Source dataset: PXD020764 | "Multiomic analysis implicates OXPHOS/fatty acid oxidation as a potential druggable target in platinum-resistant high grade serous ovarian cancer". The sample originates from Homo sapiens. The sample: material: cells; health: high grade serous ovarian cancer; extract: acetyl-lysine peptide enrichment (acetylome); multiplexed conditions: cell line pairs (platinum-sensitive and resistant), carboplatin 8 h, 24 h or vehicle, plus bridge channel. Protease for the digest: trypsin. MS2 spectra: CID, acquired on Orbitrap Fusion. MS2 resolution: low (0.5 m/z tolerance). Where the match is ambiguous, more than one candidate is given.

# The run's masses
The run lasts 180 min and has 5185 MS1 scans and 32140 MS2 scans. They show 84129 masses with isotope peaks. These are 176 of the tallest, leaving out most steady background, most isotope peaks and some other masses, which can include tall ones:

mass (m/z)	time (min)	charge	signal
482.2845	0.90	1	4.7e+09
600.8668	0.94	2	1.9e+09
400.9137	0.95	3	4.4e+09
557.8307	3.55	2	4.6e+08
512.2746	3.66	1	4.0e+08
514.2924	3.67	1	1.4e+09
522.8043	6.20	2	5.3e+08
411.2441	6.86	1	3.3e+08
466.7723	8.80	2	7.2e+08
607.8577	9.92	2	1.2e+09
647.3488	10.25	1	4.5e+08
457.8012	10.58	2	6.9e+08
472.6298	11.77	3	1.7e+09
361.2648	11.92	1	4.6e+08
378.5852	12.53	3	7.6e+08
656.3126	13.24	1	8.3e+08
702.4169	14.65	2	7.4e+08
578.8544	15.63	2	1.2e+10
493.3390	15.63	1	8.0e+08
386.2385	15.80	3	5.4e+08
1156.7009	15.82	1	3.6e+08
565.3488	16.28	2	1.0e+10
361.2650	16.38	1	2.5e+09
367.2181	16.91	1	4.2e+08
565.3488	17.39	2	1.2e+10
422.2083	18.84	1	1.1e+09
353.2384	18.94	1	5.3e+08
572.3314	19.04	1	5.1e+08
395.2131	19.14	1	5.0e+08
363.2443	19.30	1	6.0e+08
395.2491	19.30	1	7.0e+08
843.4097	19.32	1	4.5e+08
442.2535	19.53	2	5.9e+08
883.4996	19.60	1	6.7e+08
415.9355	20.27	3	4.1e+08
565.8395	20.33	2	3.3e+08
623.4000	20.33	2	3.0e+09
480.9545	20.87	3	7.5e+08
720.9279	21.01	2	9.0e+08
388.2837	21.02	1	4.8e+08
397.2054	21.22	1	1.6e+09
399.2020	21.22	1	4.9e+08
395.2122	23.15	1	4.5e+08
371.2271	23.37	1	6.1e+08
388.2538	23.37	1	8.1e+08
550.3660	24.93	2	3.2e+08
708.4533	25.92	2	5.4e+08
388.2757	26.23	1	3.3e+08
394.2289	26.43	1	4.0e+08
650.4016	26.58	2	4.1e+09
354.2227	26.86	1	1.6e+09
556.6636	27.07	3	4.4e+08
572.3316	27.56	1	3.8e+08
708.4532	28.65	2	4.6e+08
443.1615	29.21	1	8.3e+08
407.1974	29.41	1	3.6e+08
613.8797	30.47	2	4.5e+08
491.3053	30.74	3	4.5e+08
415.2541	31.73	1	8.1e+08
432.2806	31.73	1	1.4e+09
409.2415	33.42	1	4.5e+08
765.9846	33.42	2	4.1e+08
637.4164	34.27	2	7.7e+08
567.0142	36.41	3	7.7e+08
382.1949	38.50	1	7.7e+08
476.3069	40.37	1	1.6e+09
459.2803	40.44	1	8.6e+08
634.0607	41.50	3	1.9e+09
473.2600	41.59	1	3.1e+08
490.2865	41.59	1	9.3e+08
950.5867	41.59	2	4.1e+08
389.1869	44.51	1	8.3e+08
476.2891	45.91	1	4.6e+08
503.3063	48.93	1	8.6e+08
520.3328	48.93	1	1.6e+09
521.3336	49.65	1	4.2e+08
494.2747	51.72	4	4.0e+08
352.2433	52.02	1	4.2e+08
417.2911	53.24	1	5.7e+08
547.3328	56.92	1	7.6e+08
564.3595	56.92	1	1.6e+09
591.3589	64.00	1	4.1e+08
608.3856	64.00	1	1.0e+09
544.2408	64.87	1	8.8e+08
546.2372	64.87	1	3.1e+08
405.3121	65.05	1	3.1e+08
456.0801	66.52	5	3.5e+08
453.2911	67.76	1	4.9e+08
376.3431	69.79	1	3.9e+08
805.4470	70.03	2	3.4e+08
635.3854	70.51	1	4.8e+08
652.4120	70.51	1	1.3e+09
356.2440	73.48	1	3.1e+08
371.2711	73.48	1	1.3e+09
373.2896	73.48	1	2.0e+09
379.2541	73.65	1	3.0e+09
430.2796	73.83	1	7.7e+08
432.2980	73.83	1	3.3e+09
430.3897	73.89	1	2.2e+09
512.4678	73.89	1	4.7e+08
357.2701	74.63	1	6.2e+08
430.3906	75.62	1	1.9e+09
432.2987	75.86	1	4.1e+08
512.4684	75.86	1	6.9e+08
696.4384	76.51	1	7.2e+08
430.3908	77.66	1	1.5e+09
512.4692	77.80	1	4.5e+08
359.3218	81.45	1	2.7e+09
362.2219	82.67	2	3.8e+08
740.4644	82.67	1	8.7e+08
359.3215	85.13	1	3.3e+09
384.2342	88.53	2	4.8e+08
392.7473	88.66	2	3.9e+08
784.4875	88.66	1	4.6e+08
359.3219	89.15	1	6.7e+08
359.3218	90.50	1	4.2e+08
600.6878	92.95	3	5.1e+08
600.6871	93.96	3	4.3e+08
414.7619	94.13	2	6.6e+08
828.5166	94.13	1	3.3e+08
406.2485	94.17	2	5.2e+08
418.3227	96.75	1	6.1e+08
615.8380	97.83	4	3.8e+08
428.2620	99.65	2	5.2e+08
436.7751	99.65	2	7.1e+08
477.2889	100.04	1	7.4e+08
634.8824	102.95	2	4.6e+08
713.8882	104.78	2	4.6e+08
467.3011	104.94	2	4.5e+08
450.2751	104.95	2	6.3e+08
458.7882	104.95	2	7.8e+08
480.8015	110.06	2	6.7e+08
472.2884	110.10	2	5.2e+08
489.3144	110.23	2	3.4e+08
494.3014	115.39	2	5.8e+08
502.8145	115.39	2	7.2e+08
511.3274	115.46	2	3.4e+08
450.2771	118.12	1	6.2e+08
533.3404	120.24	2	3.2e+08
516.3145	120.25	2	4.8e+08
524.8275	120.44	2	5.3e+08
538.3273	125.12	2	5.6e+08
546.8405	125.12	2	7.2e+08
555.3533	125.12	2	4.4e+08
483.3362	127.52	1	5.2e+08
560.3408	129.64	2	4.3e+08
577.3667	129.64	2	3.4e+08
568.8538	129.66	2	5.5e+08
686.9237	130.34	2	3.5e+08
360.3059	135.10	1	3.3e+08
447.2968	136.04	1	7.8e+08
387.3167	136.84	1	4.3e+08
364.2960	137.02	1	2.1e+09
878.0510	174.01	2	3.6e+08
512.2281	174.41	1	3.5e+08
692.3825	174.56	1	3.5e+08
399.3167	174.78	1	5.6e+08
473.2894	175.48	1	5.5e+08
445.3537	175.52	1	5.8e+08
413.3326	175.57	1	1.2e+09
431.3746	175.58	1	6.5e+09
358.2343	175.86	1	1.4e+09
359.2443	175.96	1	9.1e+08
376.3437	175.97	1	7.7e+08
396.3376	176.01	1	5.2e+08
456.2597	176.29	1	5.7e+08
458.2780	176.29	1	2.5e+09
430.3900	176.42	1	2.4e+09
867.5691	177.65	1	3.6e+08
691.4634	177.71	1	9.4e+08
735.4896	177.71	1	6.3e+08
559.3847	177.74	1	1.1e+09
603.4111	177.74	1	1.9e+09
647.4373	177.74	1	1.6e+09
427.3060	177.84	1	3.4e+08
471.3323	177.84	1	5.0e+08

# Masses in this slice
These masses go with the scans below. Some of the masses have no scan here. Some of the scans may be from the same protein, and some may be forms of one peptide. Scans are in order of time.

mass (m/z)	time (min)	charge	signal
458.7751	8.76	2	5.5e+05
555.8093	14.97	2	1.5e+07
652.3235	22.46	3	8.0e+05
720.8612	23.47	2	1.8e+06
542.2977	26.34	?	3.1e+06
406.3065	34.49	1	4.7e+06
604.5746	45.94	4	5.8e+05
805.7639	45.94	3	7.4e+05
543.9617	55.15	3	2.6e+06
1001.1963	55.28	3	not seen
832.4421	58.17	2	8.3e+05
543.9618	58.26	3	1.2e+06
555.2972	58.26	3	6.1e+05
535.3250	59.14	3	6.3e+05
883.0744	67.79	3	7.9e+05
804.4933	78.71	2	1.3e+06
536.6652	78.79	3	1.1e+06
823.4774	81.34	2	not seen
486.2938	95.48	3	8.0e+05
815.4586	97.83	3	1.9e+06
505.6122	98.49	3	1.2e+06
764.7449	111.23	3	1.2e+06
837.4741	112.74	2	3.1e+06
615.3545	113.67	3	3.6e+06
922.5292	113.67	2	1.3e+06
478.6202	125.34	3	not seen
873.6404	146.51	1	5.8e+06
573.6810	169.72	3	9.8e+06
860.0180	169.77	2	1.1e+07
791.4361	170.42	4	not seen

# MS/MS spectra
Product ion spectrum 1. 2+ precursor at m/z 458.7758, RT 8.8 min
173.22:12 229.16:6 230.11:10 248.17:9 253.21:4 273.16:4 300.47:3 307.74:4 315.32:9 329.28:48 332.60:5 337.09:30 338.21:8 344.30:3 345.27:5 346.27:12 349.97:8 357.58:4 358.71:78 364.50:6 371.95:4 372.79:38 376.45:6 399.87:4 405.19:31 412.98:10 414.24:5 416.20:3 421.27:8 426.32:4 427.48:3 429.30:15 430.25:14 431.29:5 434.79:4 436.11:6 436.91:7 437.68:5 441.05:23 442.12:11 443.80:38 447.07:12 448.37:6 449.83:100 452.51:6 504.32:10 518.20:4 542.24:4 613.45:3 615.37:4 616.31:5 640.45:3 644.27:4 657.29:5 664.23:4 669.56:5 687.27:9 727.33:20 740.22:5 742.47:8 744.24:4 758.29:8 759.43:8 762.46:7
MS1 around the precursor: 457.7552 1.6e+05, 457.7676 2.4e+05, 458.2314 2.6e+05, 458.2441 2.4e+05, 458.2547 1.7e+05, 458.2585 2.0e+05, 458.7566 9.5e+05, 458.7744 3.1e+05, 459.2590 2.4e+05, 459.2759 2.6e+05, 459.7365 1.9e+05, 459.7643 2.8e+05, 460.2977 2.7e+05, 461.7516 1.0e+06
Matched peaks: none
Sequence: unknown

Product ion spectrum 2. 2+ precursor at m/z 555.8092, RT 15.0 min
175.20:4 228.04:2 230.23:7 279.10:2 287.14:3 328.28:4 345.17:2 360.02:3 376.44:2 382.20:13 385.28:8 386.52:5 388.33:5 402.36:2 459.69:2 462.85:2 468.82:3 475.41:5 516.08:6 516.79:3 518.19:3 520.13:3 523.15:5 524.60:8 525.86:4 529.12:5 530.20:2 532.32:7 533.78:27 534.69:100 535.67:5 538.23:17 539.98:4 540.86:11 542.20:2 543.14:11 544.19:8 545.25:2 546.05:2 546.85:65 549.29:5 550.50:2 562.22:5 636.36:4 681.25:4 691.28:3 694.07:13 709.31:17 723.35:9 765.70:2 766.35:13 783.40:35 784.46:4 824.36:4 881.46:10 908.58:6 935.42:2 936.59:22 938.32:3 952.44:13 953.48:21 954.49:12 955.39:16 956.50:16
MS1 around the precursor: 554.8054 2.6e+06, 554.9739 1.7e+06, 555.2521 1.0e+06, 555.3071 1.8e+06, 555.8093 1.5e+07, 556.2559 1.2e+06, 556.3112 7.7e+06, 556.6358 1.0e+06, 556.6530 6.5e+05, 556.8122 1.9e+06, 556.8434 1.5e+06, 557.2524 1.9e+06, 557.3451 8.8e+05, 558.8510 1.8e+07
Matched peaks:
175.20 → y1
287.14 → b1
345.17 → y2
385.28 → y3-NH3
388.33 → b2
402.36 → y3
475.41 → b3
532.32 → y4-NH3
546.85 → parent-H2O^2
549.29 → y4
562.22 → b4
636.36 → y5
691.28 → b5-H2O
709.31 → b5
723.35 → y6
766.35 → b6
824.36 → y7
936.59 → b7
Sequence: (+229.16)-GTSSFGK(+42.01)R
Confidence: confident
Alternative assignments: none in contention
From: Large ribosomal subunit protein eL37 (RPL37, P61927)

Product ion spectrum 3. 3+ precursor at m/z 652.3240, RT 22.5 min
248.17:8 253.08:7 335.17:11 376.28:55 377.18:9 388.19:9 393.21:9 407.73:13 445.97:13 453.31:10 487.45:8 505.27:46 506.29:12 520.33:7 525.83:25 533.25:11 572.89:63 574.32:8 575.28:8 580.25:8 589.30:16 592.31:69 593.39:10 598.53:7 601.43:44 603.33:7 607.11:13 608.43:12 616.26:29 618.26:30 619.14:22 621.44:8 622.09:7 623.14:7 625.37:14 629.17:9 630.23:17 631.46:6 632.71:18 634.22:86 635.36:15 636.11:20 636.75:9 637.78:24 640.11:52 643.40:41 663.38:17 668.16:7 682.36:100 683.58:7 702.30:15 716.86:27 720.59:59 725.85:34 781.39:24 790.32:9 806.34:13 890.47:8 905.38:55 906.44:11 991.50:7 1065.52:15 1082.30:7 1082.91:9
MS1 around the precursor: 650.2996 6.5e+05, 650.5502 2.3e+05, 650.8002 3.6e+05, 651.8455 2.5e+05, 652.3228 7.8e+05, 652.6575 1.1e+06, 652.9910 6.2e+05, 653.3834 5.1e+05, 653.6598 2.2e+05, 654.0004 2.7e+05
Matched peaks:
253.08 → y2^2
376.28 → y1
377.18 → y1 13C
445.97 → y6^2
453.31 → b6^2
505.27 → y2
506.29 → y2 13C
525.83 → y7^2
533.25 → b7^2
574.32 → y3-H2O
589.30 → b3
592.31 → y3
593.39 → y3 13C
618.26 → b8^2
637.78 → b9-H2O^2
663.38 → y4
682.36 → b10^2
716.86 → b11-H2O^2
720.59 → y5
725.85 → b11^2
781.39 → b12-H2O^2
790.32 → b12^2
806.34 → b5
890.47 → y6
905.38 → b6
906.44 → b6 13C
1065.52 → b7
Sequence: (+229.16)-C(+57.02)AQGC(+57.02)VC(+57.02)K(+42.01)GASEK(+229.16)
Confidence: confident
Alternative assignments: none in contention
From: Metallothionein-1E (MT1E, P04732) (or a close relative)

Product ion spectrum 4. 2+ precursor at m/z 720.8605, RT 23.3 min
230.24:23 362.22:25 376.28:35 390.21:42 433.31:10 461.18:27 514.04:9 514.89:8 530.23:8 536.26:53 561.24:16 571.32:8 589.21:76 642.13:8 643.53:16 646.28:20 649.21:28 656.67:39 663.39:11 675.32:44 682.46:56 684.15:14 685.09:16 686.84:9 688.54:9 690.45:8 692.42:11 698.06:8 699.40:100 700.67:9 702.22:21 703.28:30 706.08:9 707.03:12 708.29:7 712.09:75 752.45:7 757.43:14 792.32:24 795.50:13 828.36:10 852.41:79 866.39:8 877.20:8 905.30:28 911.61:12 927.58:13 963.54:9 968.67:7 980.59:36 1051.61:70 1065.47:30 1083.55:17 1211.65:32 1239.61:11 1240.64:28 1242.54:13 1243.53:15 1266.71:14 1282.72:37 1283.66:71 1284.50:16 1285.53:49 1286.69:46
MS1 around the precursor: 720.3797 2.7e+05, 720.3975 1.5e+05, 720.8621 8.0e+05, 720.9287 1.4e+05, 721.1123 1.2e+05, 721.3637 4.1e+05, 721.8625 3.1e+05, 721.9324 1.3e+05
Relative to scan 3, this peptide measures about 514.24 Da lighter. The peaks in common include that scan's b3, b6, b7 and y1.
Matched peaks:
362.22 → a1
376.28 → y1
390.21 → b1
433.31 → a2
461.18 → b2
536.26 → y2
561.24 → a3
571.32 → b3-H2O
589.21 → b3
646.28 → b4
712.09 → parent-H2O^2
795.50 → y4
852.41 → y5
905.30 → b6
980.59 → y6
1051.61 → y7
1065.47 → b7
Sequence: (+229.16)-C(+57.02)AQGC(+57.02)VC(+57.02)K(+229.16)
Confidence: confident
Alternative assignments: none in contention
From: Metallothionein-1E (MT1E, P04732) (or a close relative)

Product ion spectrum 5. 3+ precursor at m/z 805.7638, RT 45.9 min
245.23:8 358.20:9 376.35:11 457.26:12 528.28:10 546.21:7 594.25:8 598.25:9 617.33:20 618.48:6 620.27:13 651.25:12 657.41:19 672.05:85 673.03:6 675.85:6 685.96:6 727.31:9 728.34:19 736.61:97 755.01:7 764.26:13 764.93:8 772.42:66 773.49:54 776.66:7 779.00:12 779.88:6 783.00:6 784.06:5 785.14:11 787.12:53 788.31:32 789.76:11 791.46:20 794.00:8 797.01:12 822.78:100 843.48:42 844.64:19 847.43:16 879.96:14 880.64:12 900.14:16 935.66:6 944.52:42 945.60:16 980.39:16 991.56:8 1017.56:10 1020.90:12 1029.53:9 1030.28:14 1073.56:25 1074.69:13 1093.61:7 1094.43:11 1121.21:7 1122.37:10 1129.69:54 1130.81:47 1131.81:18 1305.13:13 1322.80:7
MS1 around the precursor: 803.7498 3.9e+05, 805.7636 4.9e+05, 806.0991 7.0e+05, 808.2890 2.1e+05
Matched peaks:
358.20 → b2
376.35 → y1
457.26 → b3
528.28 → b4 or b9-H2O^2
617.33 → y3
618.48 → y3 13C
657.41 → b5
672.05 → y9^2 or b11^2
736.61 → y10^2
772.42 → b6
785.14 → y11-H2O^2
787.12 → b13^2
794.00 → y11^2
822.78 → y12^2
843.48 → y5
844.64 → y5 13C
879.96 → y13^2
900.14 → b15^2
944.52 → b8 or y14^2
980.39 → y15^2
1029.53 → y16^2
1073.56 → b9 or y7
Sequence: (+229.16)-GAVAEDGDELRTEPEAK(+42.01)K(+229.16)
Confidence: confident
Alternative assignments: none in contention
From: DNA repair nuclease/redox regulator APEX1 (APEX1, P27695)

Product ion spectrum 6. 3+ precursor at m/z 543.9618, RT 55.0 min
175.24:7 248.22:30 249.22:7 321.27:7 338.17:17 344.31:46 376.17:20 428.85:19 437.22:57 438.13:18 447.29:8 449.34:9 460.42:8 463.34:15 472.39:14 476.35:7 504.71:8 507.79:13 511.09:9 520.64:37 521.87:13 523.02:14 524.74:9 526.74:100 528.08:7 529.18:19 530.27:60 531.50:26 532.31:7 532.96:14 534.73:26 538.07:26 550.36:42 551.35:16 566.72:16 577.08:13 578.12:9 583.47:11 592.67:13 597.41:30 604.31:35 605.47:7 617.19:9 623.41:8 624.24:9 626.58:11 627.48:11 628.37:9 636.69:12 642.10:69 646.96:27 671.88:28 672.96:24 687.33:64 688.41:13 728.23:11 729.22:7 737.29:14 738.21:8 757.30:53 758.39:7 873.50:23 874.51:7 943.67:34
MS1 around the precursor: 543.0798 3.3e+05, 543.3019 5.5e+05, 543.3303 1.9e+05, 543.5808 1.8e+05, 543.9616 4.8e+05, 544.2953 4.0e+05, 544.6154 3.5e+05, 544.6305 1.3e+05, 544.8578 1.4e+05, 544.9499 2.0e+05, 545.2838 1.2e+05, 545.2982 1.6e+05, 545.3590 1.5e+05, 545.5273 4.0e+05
Matched peaks:
175.24 → y1
338.17 → y2
344.31 → y5^2
437.22 → y3
438.13 → y3 13C
463.34 → b6-H2O^2
472.39 → b6^2
530.27 → b3
538.07 → parent-H2O^3
550.36 → y4
551.35 → y4 13C
597.41 → b8^2
636.69 → y10^2
646.96 → b9^2
687.33 → y5
688.41 → y5 13C
728.23 → b10^2
757.30 → b5
758.39 → b5 13C
873.50 → y6
874.51 → y6 13C
Sequence: (+229.16)-QGDGK(+42.01)WHLVYR
Confidence: confident
Alternative assignments: none in contention
From: Copine-1 (CPNE1, Q99829)

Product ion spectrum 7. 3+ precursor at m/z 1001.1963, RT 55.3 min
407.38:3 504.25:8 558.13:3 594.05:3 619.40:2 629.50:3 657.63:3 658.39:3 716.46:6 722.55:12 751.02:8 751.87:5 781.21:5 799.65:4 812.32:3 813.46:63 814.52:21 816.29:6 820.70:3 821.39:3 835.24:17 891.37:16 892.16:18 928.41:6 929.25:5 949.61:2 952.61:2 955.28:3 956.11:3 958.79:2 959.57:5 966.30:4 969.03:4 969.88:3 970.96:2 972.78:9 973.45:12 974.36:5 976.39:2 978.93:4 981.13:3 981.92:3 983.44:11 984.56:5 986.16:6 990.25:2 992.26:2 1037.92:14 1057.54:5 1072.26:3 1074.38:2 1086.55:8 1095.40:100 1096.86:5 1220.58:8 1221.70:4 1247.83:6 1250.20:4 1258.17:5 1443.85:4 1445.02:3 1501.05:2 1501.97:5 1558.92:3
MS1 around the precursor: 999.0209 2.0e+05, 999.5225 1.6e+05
Matched peaks:
504.25 → y2
619.40 → y3
716.46 → y4
722.55 → b9^2
751.02 → b10^2
813.46 → y5
814.52 → y5 13C
835.24 → b12^2
891.37 → b13^2
928.41 → y6
929.25 → y6 13C
973.45 → b14^2
1037.92 → b15^2
1057.54 → y7
1095.40 → b16^2
1220.58 → y8
1221.70 → y8 13C
1443.85 → b9
1445.02 → b9 13C
1558.92 → y12
Sequence: (+229.16)-K(+229.16)NDK(+42.01)EAAGEGPALYEDPPDQK(+229.16)
Confidence: confident
Alternative assignments: none in contention
From: DNA repair nuclease/redox regulator APEX1 (APEX1, P27695)

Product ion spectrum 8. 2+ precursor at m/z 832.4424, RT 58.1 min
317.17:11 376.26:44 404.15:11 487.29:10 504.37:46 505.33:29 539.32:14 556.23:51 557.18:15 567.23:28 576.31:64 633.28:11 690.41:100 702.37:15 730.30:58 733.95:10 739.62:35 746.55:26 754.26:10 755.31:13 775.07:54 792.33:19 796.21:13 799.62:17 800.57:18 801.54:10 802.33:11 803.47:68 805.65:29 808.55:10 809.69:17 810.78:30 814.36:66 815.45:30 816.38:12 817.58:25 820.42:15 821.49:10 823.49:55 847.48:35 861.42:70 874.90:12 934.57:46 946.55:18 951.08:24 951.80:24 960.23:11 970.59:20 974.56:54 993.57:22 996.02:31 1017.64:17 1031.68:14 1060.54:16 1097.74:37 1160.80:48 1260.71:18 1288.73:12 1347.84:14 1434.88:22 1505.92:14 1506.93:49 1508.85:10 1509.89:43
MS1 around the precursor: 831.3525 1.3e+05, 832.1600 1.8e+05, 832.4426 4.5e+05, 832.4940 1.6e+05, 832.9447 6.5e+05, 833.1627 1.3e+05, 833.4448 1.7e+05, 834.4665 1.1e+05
Matched peaks:
317.17 → b1
376.26 → y1 or a2
404.15 → b2
487.29 → y2-NH3
504.37 → y2
539.32 → a3
567.23 → b3
633.28 → y3
690.41 → y4
702.37 → a4
730.30 → b4
803.47 → y5
823.49 → parent-H2O^2
861.42 → b5
934.57 → y6
946.55 → a6
974.56 → b6
1097.74 → y7
1260.71 → y8
1288.73 → b9
1347.84 → y9
Sequence: (+229.16)-SSYYMIGEQK(+229.16)
Confidence: confident
Alternative assignments: none in contention
From: Nicotinamide N-methyltransferase (NNMT, P40261)

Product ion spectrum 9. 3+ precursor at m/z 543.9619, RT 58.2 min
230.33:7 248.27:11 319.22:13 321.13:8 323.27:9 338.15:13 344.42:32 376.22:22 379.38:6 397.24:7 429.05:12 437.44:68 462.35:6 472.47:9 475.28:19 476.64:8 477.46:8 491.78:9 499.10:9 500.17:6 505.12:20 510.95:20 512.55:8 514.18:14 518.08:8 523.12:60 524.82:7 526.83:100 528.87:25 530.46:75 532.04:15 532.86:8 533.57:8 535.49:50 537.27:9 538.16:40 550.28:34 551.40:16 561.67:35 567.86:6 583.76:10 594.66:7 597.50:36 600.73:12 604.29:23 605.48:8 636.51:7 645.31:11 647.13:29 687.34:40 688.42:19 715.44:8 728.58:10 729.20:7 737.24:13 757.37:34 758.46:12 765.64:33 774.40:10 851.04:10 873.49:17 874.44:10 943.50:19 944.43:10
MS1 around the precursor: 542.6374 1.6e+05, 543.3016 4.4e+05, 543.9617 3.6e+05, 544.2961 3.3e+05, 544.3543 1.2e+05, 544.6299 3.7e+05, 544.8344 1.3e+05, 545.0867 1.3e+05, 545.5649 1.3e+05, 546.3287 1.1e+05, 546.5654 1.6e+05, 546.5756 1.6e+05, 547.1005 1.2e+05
Same precursor as scan 6, but 3 min later. Recurring here: scan 6's b8^2, b9^2, b10^2, y2, y4, y5, y5^2 and y6.
Matched peaks:
321.13 → y2-NH3
338.15 → y2
344.42 → y5^2
379.38 → b5^2
397.24 → b2-H2O
437.44 → y6^2 or y3
472.47 → b6^2
530.46 → b3
538.16 → parent-H2O^3
550.28 → y4
551.40 → y4 13C
597.50 → b8^2
647.13 → b9^2
687.34 → y5
688.42 → y5 13C
728.58 → b10^2
757.37 → b5
758.46 → b5 13C
873.49 → y6
874.44 → y6 13C
943.50 → b6
944.43 → b6 13C
Sequence: (+229.16)-QGDGK(+42.01)WHLVYR
Confidence: confident
Alternative assignments: none in contention
From: Copine-1 (CPNE1, Q99829)

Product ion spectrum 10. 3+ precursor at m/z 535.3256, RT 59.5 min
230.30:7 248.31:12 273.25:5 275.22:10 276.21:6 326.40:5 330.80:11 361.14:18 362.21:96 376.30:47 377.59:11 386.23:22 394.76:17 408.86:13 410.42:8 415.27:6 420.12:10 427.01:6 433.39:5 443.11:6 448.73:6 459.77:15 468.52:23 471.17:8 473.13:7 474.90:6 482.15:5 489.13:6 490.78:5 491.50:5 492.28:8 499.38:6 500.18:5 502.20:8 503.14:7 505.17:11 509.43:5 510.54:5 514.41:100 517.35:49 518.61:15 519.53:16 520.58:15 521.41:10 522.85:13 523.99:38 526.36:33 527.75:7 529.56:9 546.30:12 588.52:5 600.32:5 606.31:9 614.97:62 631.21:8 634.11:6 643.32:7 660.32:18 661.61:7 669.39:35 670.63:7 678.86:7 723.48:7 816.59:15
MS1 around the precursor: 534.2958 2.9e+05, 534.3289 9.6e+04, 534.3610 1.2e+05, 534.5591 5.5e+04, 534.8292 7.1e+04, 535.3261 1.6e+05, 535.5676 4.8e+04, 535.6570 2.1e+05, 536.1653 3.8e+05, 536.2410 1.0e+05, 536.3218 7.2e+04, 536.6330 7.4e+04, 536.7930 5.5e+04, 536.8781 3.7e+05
Matched peaks:
330.80 → y3^2
376.30 → y1
394.76 → y4^2
408.86 → b5^2
468.52 → y5^2
546.30 → y2
614.97 → b8^2
660.32 → y3
669.39 → b4
816.59 → b5
Sequence: (+229.16)-QPTIFQNK(+42.01)K(+229.16)
Confidence: fairly confident
Alternative assignments: none in contention
From: Small ribosomal subunit protein uS17 (RPS11, P62280)

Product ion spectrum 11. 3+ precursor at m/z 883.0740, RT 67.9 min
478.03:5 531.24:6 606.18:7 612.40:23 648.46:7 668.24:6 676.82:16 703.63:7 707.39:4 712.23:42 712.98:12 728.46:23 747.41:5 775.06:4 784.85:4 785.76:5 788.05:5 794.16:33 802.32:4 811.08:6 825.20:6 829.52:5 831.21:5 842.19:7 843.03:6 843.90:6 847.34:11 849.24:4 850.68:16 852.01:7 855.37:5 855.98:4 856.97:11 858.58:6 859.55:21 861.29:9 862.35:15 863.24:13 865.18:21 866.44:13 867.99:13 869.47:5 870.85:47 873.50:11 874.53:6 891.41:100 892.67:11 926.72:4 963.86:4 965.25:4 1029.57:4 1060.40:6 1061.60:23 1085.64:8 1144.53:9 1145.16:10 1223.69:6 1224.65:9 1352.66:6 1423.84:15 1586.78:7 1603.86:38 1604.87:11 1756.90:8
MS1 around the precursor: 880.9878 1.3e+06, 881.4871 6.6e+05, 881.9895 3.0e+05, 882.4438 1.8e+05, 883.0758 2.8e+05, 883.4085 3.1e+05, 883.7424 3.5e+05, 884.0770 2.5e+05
Matched peaks:
606.18 → y6
612.40 → b4-NH3 or b9^2
648.46 → y12^2
676.82 → b10^2
707.39 → y7
728.46 → b5
794.16 → b12^2
859.55 → b6
873.50 → y9-H2O
891.41 → y9
1060.40 → b8
1061.60 → y10
1085.64 → b18^2
1223.69 → b9
1224.65 → y11
1352.66 → b10
1423.84 → b11
1586.78 → b12
1756.90 → b13
Sequence: (+229.16)-GNNNVMSNYEAYK(+42.01)PSTGAMGDR
Confidence: confident
Alternative assignments: none in contention
From: ATP-dependent RNA helicase DDX42 (DDX42, Q86XP3)

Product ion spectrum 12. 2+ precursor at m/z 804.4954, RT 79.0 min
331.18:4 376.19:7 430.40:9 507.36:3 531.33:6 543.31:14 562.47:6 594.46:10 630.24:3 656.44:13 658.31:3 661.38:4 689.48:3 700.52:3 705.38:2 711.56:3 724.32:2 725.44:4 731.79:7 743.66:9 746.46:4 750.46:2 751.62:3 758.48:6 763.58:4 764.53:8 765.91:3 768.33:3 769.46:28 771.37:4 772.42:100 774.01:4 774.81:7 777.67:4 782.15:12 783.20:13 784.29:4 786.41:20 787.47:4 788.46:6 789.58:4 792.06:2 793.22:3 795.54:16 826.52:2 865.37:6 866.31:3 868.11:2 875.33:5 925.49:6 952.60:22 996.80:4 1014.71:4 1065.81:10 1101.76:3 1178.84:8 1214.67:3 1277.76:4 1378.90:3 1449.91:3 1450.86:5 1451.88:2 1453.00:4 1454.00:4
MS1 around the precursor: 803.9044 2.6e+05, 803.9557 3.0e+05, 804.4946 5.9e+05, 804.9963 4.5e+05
Matched peaks:
331.18 → b1
376.19 → y1
430.40 → b2
507.36 → y2
543.31 → b3
594.46 → y3
656.44 → b4
725.44 → b5-H2O
743.66 → b5
746.46 → y4-H2O
764.53 → y4
795.54 → parent-H2O^2
826.52 → b6-H2O
952.60 → y6
996.80 → b7-H2O
1014.71 → b7
1065.81 → y7
1101.76 → b8
1178.84 → y8
1214.67 → b9-H2O
1277.76 → y9
Sequence: (+229.16)-TVLLSTK(+42.01)SMK(+229.16)
Confidence: confident
Alternative assignments: none in contention
From: E3 ubiquitin-protein ligase MSL2 (MSL2, Q9HCI7)

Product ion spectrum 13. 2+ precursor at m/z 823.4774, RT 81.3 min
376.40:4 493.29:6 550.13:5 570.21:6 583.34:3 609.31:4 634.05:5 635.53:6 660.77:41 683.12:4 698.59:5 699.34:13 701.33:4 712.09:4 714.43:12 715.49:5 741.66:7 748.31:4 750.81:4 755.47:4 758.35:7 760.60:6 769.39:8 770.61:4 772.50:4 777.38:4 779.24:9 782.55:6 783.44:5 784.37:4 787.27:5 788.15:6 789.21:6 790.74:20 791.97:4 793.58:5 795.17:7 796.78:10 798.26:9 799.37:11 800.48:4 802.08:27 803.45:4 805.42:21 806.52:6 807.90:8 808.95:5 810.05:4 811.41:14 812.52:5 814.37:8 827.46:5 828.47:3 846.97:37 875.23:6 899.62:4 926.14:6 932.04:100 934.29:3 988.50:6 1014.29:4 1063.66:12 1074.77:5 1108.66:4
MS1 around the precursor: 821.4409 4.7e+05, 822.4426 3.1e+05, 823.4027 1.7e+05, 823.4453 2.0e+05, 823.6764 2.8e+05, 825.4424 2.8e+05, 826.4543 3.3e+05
Matched peaks: none
Sequence: unknown

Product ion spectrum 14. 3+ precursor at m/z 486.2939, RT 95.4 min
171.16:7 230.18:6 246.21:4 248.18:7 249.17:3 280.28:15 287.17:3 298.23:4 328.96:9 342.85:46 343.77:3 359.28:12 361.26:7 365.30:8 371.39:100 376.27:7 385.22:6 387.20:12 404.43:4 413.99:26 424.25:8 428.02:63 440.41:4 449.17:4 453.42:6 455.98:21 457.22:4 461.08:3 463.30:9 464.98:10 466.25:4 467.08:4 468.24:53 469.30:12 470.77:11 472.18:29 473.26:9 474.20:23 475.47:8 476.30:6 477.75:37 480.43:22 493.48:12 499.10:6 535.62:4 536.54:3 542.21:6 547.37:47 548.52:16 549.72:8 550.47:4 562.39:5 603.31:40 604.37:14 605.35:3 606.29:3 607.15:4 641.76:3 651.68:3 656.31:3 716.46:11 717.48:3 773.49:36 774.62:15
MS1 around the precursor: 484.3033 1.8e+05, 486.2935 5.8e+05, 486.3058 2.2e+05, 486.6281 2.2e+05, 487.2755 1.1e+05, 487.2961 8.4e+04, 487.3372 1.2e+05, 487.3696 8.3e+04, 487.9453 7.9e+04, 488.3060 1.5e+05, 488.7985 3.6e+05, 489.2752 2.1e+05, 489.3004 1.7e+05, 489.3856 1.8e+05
Matched peaks:
246.21 → y2
342.85 → b4^2
359.28 → y3
371.39 → b5^2
387.20 → y7^2
428.02 → b6^2
455.98 → y8^2
480.43 → parent-H2O^3
493.48 → b7^2
547.37 → b3
548.52 → b3 13C
603.31 → y5
604.37 → y5 13C
716.46 → y6
717.48 → y6 13C
773.49 → y7
774.62 → y7 13C
Sequence: (+229.16)-FVAHGLMILAR
Confidence: confident
Alternative assignments: none in contention
From: DNA topoisomerase 3-alpha (TOP3A, Q13472)

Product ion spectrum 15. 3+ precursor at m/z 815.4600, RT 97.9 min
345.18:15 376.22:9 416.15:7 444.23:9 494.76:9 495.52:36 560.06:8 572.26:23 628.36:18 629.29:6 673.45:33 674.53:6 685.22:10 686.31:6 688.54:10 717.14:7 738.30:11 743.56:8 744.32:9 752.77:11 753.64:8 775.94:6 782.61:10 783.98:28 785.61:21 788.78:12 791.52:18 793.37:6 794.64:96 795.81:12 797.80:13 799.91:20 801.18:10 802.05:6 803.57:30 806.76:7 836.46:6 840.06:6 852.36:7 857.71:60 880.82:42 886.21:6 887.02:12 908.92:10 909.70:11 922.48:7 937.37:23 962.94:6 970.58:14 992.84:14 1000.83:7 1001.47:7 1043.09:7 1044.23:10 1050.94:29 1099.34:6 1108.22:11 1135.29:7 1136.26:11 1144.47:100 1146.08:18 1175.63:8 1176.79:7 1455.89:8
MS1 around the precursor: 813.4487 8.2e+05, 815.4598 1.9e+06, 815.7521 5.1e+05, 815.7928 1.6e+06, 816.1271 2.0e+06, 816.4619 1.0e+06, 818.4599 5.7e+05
Matched peaks:
345.18 → b1
376.22 → y1
444.23 → b2
495.52 → y6^2
560.06 → y7^2
572.26 → b3
673.45 → y4
674.53 → y4 13C
688.54 → y10^2
738.30 → y11^2
785.61 → y12-H2O^2
794.64 → y12^2
880.82 → y14^2
937.37 → y15^2
970.58 → b7
1050.94 → y17^2
1175.63 → y8
1176.79 → y8 13C
1455.89 → b12
Sequence: (+229.16)-DVQIGDIVTVGEC(+57.02)RPLSK(+229.16)
Confidence: confident
Alternative assignments: none in contention
From: Small ribosomal subunit protein uS17 (RPS11, P62280)

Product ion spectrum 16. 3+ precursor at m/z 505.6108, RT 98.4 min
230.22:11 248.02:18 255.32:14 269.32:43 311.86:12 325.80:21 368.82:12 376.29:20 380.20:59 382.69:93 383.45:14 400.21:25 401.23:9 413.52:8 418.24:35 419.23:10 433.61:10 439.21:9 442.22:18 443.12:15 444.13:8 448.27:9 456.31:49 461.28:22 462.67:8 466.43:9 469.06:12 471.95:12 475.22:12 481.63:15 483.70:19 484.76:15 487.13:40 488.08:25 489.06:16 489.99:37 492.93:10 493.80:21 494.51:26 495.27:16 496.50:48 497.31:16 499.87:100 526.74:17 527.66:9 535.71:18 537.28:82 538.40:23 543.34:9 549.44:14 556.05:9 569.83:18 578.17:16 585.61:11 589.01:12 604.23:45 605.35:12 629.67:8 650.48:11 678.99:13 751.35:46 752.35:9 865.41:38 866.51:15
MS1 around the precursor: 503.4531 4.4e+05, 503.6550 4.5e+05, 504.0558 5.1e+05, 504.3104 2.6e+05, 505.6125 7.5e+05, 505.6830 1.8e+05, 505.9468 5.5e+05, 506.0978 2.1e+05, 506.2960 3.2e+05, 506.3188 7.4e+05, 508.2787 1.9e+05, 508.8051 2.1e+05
Matched peaks:
269.32 → b3^2
325.80 → b4^2
376.29 → y5^2
382.69 → b5^2
400.21 → b2 or y3-H2O
418.24 → y3
419.23 → y3 13C
456.31 → b6^2
489.99 → y7^2
499.87 → parent-H2O^3
537.28 → b3
538.40 → b3 13C
549.44 → b7^2
604.23 → y4
605.35 → y4 13C
650.48 → b4
751.35 → y5
752.35 → y5 13C
865.41 → y6
866.51 → y6 13C
Sequence: (+229.16)-VAHLNFWGWR
Confidence: fairly confident
Alternative assignments: none in contention
From: Transmembrane protein 186 (TMEM186, Q96B77)

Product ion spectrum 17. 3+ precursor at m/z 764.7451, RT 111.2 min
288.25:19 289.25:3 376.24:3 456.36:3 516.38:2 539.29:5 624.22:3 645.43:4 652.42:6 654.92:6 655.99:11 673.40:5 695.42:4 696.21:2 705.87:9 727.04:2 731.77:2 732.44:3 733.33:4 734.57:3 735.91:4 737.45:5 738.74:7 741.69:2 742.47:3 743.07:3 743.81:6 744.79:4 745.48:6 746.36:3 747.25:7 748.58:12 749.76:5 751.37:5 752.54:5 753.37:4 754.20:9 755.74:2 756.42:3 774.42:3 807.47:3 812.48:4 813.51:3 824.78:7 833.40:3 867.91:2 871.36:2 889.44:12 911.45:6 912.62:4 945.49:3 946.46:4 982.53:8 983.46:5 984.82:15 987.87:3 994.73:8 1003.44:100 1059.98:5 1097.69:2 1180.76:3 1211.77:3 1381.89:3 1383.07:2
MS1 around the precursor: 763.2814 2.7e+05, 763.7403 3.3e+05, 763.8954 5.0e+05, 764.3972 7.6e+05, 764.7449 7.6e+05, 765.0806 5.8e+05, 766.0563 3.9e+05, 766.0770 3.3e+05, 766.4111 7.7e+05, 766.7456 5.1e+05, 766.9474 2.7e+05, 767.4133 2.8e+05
Matched peaks:
288.25 → y2
516.38 → y4
539.29 → b3
645.43 → y5
652.42 → b4
654.92 → y11^2
655.99 → b10^2
756.42 → y6-H2O
774.42 → y6
812.48 → b5
813.51 → b5 13C
889.44 → b14^2
911.45 → y7
912.62 → y7 13C
945.49 → b15^2
982.53 → y8
994.73 → b16-NH3^2
1003.44 → b16^2
1097.69 → b8
1211.77 → b9
1381.89 → b11
1383.07 → b11 13C
Sequence: (+229.16)-PLVLC(+57.02)GDLNVAHEEIDLR
Confidence: confident
Alternative assignments: none in contention
From: DNA repair nuclease/redox regulator APEX1 (APEX1, P27695)

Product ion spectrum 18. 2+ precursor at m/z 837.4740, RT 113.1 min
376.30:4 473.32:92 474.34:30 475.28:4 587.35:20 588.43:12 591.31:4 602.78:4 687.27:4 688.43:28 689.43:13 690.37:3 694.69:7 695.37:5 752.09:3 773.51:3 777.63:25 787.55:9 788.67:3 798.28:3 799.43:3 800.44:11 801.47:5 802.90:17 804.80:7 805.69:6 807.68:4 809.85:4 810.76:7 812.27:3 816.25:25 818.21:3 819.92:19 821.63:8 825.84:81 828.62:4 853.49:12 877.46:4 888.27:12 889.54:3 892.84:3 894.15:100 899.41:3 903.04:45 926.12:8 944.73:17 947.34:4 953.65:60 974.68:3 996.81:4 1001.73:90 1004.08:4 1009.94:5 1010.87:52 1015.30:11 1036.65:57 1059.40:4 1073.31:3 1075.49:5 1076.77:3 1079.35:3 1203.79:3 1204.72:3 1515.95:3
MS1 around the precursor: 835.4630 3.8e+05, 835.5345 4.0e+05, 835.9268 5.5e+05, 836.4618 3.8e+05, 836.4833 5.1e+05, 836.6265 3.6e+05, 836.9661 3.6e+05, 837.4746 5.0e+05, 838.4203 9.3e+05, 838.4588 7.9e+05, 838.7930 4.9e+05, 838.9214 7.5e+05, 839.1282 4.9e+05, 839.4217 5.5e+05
Matched peaks:
376.30 → y1
473.32 → b3-H2O
474.34 → b3-H2O 13C
591.31 → y4
695.37 → b5
828.62 → parent-H2O^2
899.41 → b7
1036.65 → y9
Sequence: (+229.16)-GFGFGGFAISAGK(+229.16)
Confidence: leaning
Alternative assignments: none in contention
From: ATP-dependent RNA helicase DDX42 (DDX42, Q86XP3), if the peptide is right

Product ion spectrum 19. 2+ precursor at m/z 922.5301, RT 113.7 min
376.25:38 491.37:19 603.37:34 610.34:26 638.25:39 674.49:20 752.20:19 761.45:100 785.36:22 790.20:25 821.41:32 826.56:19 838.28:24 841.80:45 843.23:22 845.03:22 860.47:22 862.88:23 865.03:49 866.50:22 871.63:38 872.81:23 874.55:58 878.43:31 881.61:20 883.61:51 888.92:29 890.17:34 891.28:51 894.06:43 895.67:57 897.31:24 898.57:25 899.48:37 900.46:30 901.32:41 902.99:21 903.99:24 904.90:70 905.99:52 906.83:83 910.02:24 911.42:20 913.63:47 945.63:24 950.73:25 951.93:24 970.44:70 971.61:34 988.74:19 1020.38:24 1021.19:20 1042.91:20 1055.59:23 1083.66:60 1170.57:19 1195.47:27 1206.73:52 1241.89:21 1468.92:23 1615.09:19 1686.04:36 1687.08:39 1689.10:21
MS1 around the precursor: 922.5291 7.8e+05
Matched peaks:
376.25 → y1
491.37 → b3
603.37 → y3
610.34 → a4
638.25 → b4
674.49 → y4
761.45 → y5
874.55 → y6
899.48 → b7
913.63 → parent-H2O^2
945.63 → y7
970.44 → b8
971.61 → b8 13C
1055.59 → a9
1083.66 → b9
1170.57 → b10
1206.73 → y10
Sequence: (+229.16)-GFGFGGFAISAGK(+42.01)K(+229.16)
Confidence: confident
Alternative assignments: none in contention
From: ATP-dependent RNA helicase DDX42 (DDX42, Q86XP3)

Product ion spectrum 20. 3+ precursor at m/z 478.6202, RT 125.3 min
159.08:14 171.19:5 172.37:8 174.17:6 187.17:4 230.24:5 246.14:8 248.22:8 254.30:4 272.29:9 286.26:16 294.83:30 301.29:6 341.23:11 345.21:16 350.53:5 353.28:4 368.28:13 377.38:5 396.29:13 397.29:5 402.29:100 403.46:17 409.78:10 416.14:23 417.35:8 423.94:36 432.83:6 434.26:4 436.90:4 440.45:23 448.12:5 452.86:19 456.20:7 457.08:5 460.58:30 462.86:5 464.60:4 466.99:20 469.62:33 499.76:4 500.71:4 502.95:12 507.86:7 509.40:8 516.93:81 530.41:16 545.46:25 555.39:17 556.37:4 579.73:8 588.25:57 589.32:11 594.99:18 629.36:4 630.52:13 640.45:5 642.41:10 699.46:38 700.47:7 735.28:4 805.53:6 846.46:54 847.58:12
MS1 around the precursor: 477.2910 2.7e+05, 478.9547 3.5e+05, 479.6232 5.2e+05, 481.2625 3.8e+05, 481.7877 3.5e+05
Matched peaks:
159.08 → immonium W
246.14 → y2
294.83 → y5^2
341.23 → b5-H2O^2
345.21 → y3
368.28 → y6^2
402.29 → y4
403.46 → y4 13C
423.94 → b6^2
440.45 → y8^2
456.20 → b2
507.86 → b7-H2O^2
516.93 → b7^2
545.46 → b8^2
555.39 → b3
556.37 → b3 13C
588.25 → y5
589.32 → y5 13C
594.99 → b9^2
630.52 → b10^2
642.41 → b4
699.46 → b5
700.47 → b5 13C
735.28 → y6
846.46 → b6
847.58 → b6 13C
Sequence: (+229.16)-LLVSGFWGVAR
Confidence: confident
Alternative assignments: none in contention
From: 7-dehydrocholesterol reductase (DHCR7, Q9UBM7)

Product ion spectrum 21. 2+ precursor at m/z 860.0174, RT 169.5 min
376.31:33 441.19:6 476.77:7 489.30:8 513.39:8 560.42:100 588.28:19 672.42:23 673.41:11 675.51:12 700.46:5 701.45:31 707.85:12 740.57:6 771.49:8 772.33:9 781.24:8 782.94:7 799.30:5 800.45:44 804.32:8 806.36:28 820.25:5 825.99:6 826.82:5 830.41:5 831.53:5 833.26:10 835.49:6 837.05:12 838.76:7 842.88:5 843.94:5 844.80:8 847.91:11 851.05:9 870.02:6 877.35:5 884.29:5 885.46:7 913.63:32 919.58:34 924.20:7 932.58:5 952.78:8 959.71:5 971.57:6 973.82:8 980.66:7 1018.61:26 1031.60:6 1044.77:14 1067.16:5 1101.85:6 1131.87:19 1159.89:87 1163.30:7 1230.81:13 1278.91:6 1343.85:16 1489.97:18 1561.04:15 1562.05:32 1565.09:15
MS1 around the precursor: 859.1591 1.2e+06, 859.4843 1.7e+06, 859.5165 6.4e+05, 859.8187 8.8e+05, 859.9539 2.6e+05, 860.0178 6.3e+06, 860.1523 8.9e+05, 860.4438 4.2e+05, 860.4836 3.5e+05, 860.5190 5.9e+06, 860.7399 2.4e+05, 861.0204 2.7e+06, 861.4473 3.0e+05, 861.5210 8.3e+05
Matched peaks:
376.31 → y1
441.19 → b3
489.30 → y2
560.42 → y3
588.28 → b4
675.51 → y4
701.45 → b5
800.45 → b6
806.36 → y5
851.05 → parent-H2O^2
913.63 → b7
919.58 → y6
1018.61 → y7
1044.77 → b8
1131.87 → y8
1159.89 → b9
1230.81 → b10
1278.91 → y9
1343.85 → b11
Sequence: (+229.16)-PGGFLVIMDALK(+229.16)
Confidence: confident
Alternative assignments: none in contention
From: Nicotinamide N-methyltransferase (NNMT, P40261)

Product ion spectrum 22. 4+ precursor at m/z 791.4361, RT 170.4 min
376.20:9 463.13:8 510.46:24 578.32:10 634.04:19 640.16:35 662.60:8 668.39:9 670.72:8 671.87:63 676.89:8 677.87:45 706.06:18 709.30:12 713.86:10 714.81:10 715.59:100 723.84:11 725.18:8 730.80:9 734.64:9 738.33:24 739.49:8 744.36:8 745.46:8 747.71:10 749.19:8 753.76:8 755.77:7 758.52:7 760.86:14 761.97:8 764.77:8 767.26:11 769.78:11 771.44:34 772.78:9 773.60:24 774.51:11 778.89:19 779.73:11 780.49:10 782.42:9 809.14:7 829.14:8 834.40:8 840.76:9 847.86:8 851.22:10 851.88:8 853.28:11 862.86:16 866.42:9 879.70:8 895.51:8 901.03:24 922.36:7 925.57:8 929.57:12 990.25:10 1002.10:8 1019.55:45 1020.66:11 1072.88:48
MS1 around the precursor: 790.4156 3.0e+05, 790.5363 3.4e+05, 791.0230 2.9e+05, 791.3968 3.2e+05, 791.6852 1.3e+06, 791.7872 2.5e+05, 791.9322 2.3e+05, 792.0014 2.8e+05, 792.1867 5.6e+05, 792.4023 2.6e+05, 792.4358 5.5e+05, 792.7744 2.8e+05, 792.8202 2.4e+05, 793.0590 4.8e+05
Matched peaks:
376.20 → y1
463.13 → y2
510.46 → y7^2
578.32 → y3
640.16 → b14^3
668.39 → b4-H2O
677.87 → b15^3
715.59 → b16^3
738.33 → y4
739.49 → y4 13C
747.71 → b10^2 or b17^3
771.44 → b18^3
778.89 → y12^2
834.40 → y5-NH3
847.86 → b12^2
922.36 → y6
1019.55 → y7
1020.66 → y7 13C
1072.88 → b16^2
Sequence: (+229.16)-NVGWRLDYFLLSHSLLPALC(+57.02)DSK(+229.16)
Confidence: confident
Alternative assignments: none in contention
From: DNA repair nuclease/redox regulator APEX1 (APEX1, P27695)

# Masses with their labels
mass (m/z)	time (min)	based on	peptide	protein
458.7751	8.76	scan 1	unknown	-
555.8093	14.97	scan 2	(+229.16)-GTSSFGK(+42.01)R	RPL37
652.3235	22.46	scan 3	(+229.16)-C(+57.02)AQGC(+57.02)VC(+57.02)K(+42.01)GASEK(+229.16)	MT1E (or a close relative)
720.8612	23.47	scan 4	(+229.16)-C(+57.02)AQGC(+57.02)VC(+57.02)K(+229.16)	MT1E (or a close relative)
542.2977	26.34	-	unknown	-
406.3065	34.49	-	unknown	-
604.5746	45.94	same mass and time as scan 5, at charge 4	(+229.16)-GAVAEDGDELRTEPEAK(+42.01)K(+229.16)	APEX1
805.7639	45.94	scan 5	(+229.16)-GAVAEDGDELRTEPEAK(+42.01)K(+229.16)	APEX1
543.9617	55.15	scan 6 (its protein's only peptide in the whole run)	(+229.16)-QGDGK(+42.01)WHLVYR	CPNE1 (rests on one peptide)
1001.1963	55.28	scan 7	(+229.16)-K(+229.16)NDK(+42.01)EAAGEGPALYEDPPDQK(+229.16)	APEX1
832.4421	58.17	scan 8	(+229.16)-SSYYMIGEQK(+229.16)	NNMT
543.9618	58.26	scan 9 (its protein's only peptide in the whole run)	(+229.16)-QGDGK(+42.01)WHLVYR	CPNE1 (rests on one peptide)
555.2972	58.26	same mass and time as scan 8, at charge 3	(+229.16)-SSYYMIGEQK(+229.16)	NNMT
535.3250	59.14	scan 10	(+229.16)-QPTIFQNK(+42.01)K(+229.16)	RPS11
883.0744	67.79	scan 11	(+229.16)-GNNNVMSNYEAYK(+42.01)PSTGAMGDR	DDX42
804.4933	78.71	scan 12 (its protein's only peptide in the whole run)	(+229.16)-TVLLSTK(+42.01)SMK(+229.16)	MSL2 (rests on one peptide)
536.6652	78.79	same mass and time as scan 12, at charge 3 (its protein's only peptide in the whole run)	(+229.16)-TVLLSTK(+42.01)SMK(+229.16)	MSL2 (rests on one peptide)
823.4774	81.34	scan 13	unknown	-
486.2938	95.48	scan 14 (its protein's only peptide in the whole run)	(+229.16)-FVAHGLMILAR	TOP3A (rests on one peptide)
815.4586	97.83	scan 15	(+229.16)-DVQIGDIVTVGEC(+57.02)RPLSK(+229.16)	RPS11
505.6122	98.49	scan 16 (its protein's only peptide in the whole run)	(+229.16)-VAHLNFWGWR	TMEM186 (rests on one peptide)
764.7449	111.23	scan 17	(+229.16)-PLVLC(+57.02)GDLNVAHEEIDLR	APEX1
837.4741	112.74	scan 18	(+229.16)-GFGFGGFAISAGK(+229.16) (uncertain)	DDX42, if the peptide is right
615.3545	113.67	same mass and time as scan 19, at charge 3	(+229.16)-GFGFGGFAISAGK(+42.01)K(+229.16)	DDX42
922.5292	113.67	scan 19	(+229.16)-GFGFGGFAISAGK(+42.01)K(+229.16)	DDX42
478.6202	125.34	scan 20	(+229.16)-LLVSGFWGVAR	DHCR7
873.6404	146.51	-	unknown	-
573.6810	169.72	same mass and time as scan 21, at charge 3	(+229.16)-PGGFLVIMDALK(+229.16)	NNMT
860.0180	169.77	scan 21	(+229.16)-PGGFLVIMDALK(+229.16)	NNMT
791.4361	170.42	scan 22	(+229.16)-NVGWRLDYFLLSHSLLPALC(+57.02)DSK(+229.16)	APEX1

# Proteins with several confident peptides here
- Scans 3 and 4: 2 peptides of Metallothionein-1E (MT1E, P04732). These scans cover residues 44-56 of its 61 residues. Each could also come from a close relative.
- Scans 5, 7, 17 and 22: 4 peptides of DNA repair nuclease/redox regulator APEX1 (APEX1, P27695). These scans cover residues 8-25, 32-52, 204-221 and 277-299 of its 318 residues.
- Scans 8 and 21: 2 peptides of Nicotinamide N-methyltransferase (NNMT, P40261). These scans cover residues 189-210 of its 264 residues.
- Scans 10 and 15: 2 peptides of Small ribosomal subunit protein uS17 (RPS11, P62280). These scans cover residues 13-21 and 119-136 of its 158 residues.
- Scans 11 and 19: 2 peptides of ATP-dependent RNA helicase DDX42 (DDX42, Q86XP3). These scans cover residues 13-26 and 674-695 of its 938 residues. Scan 18 may belong here too.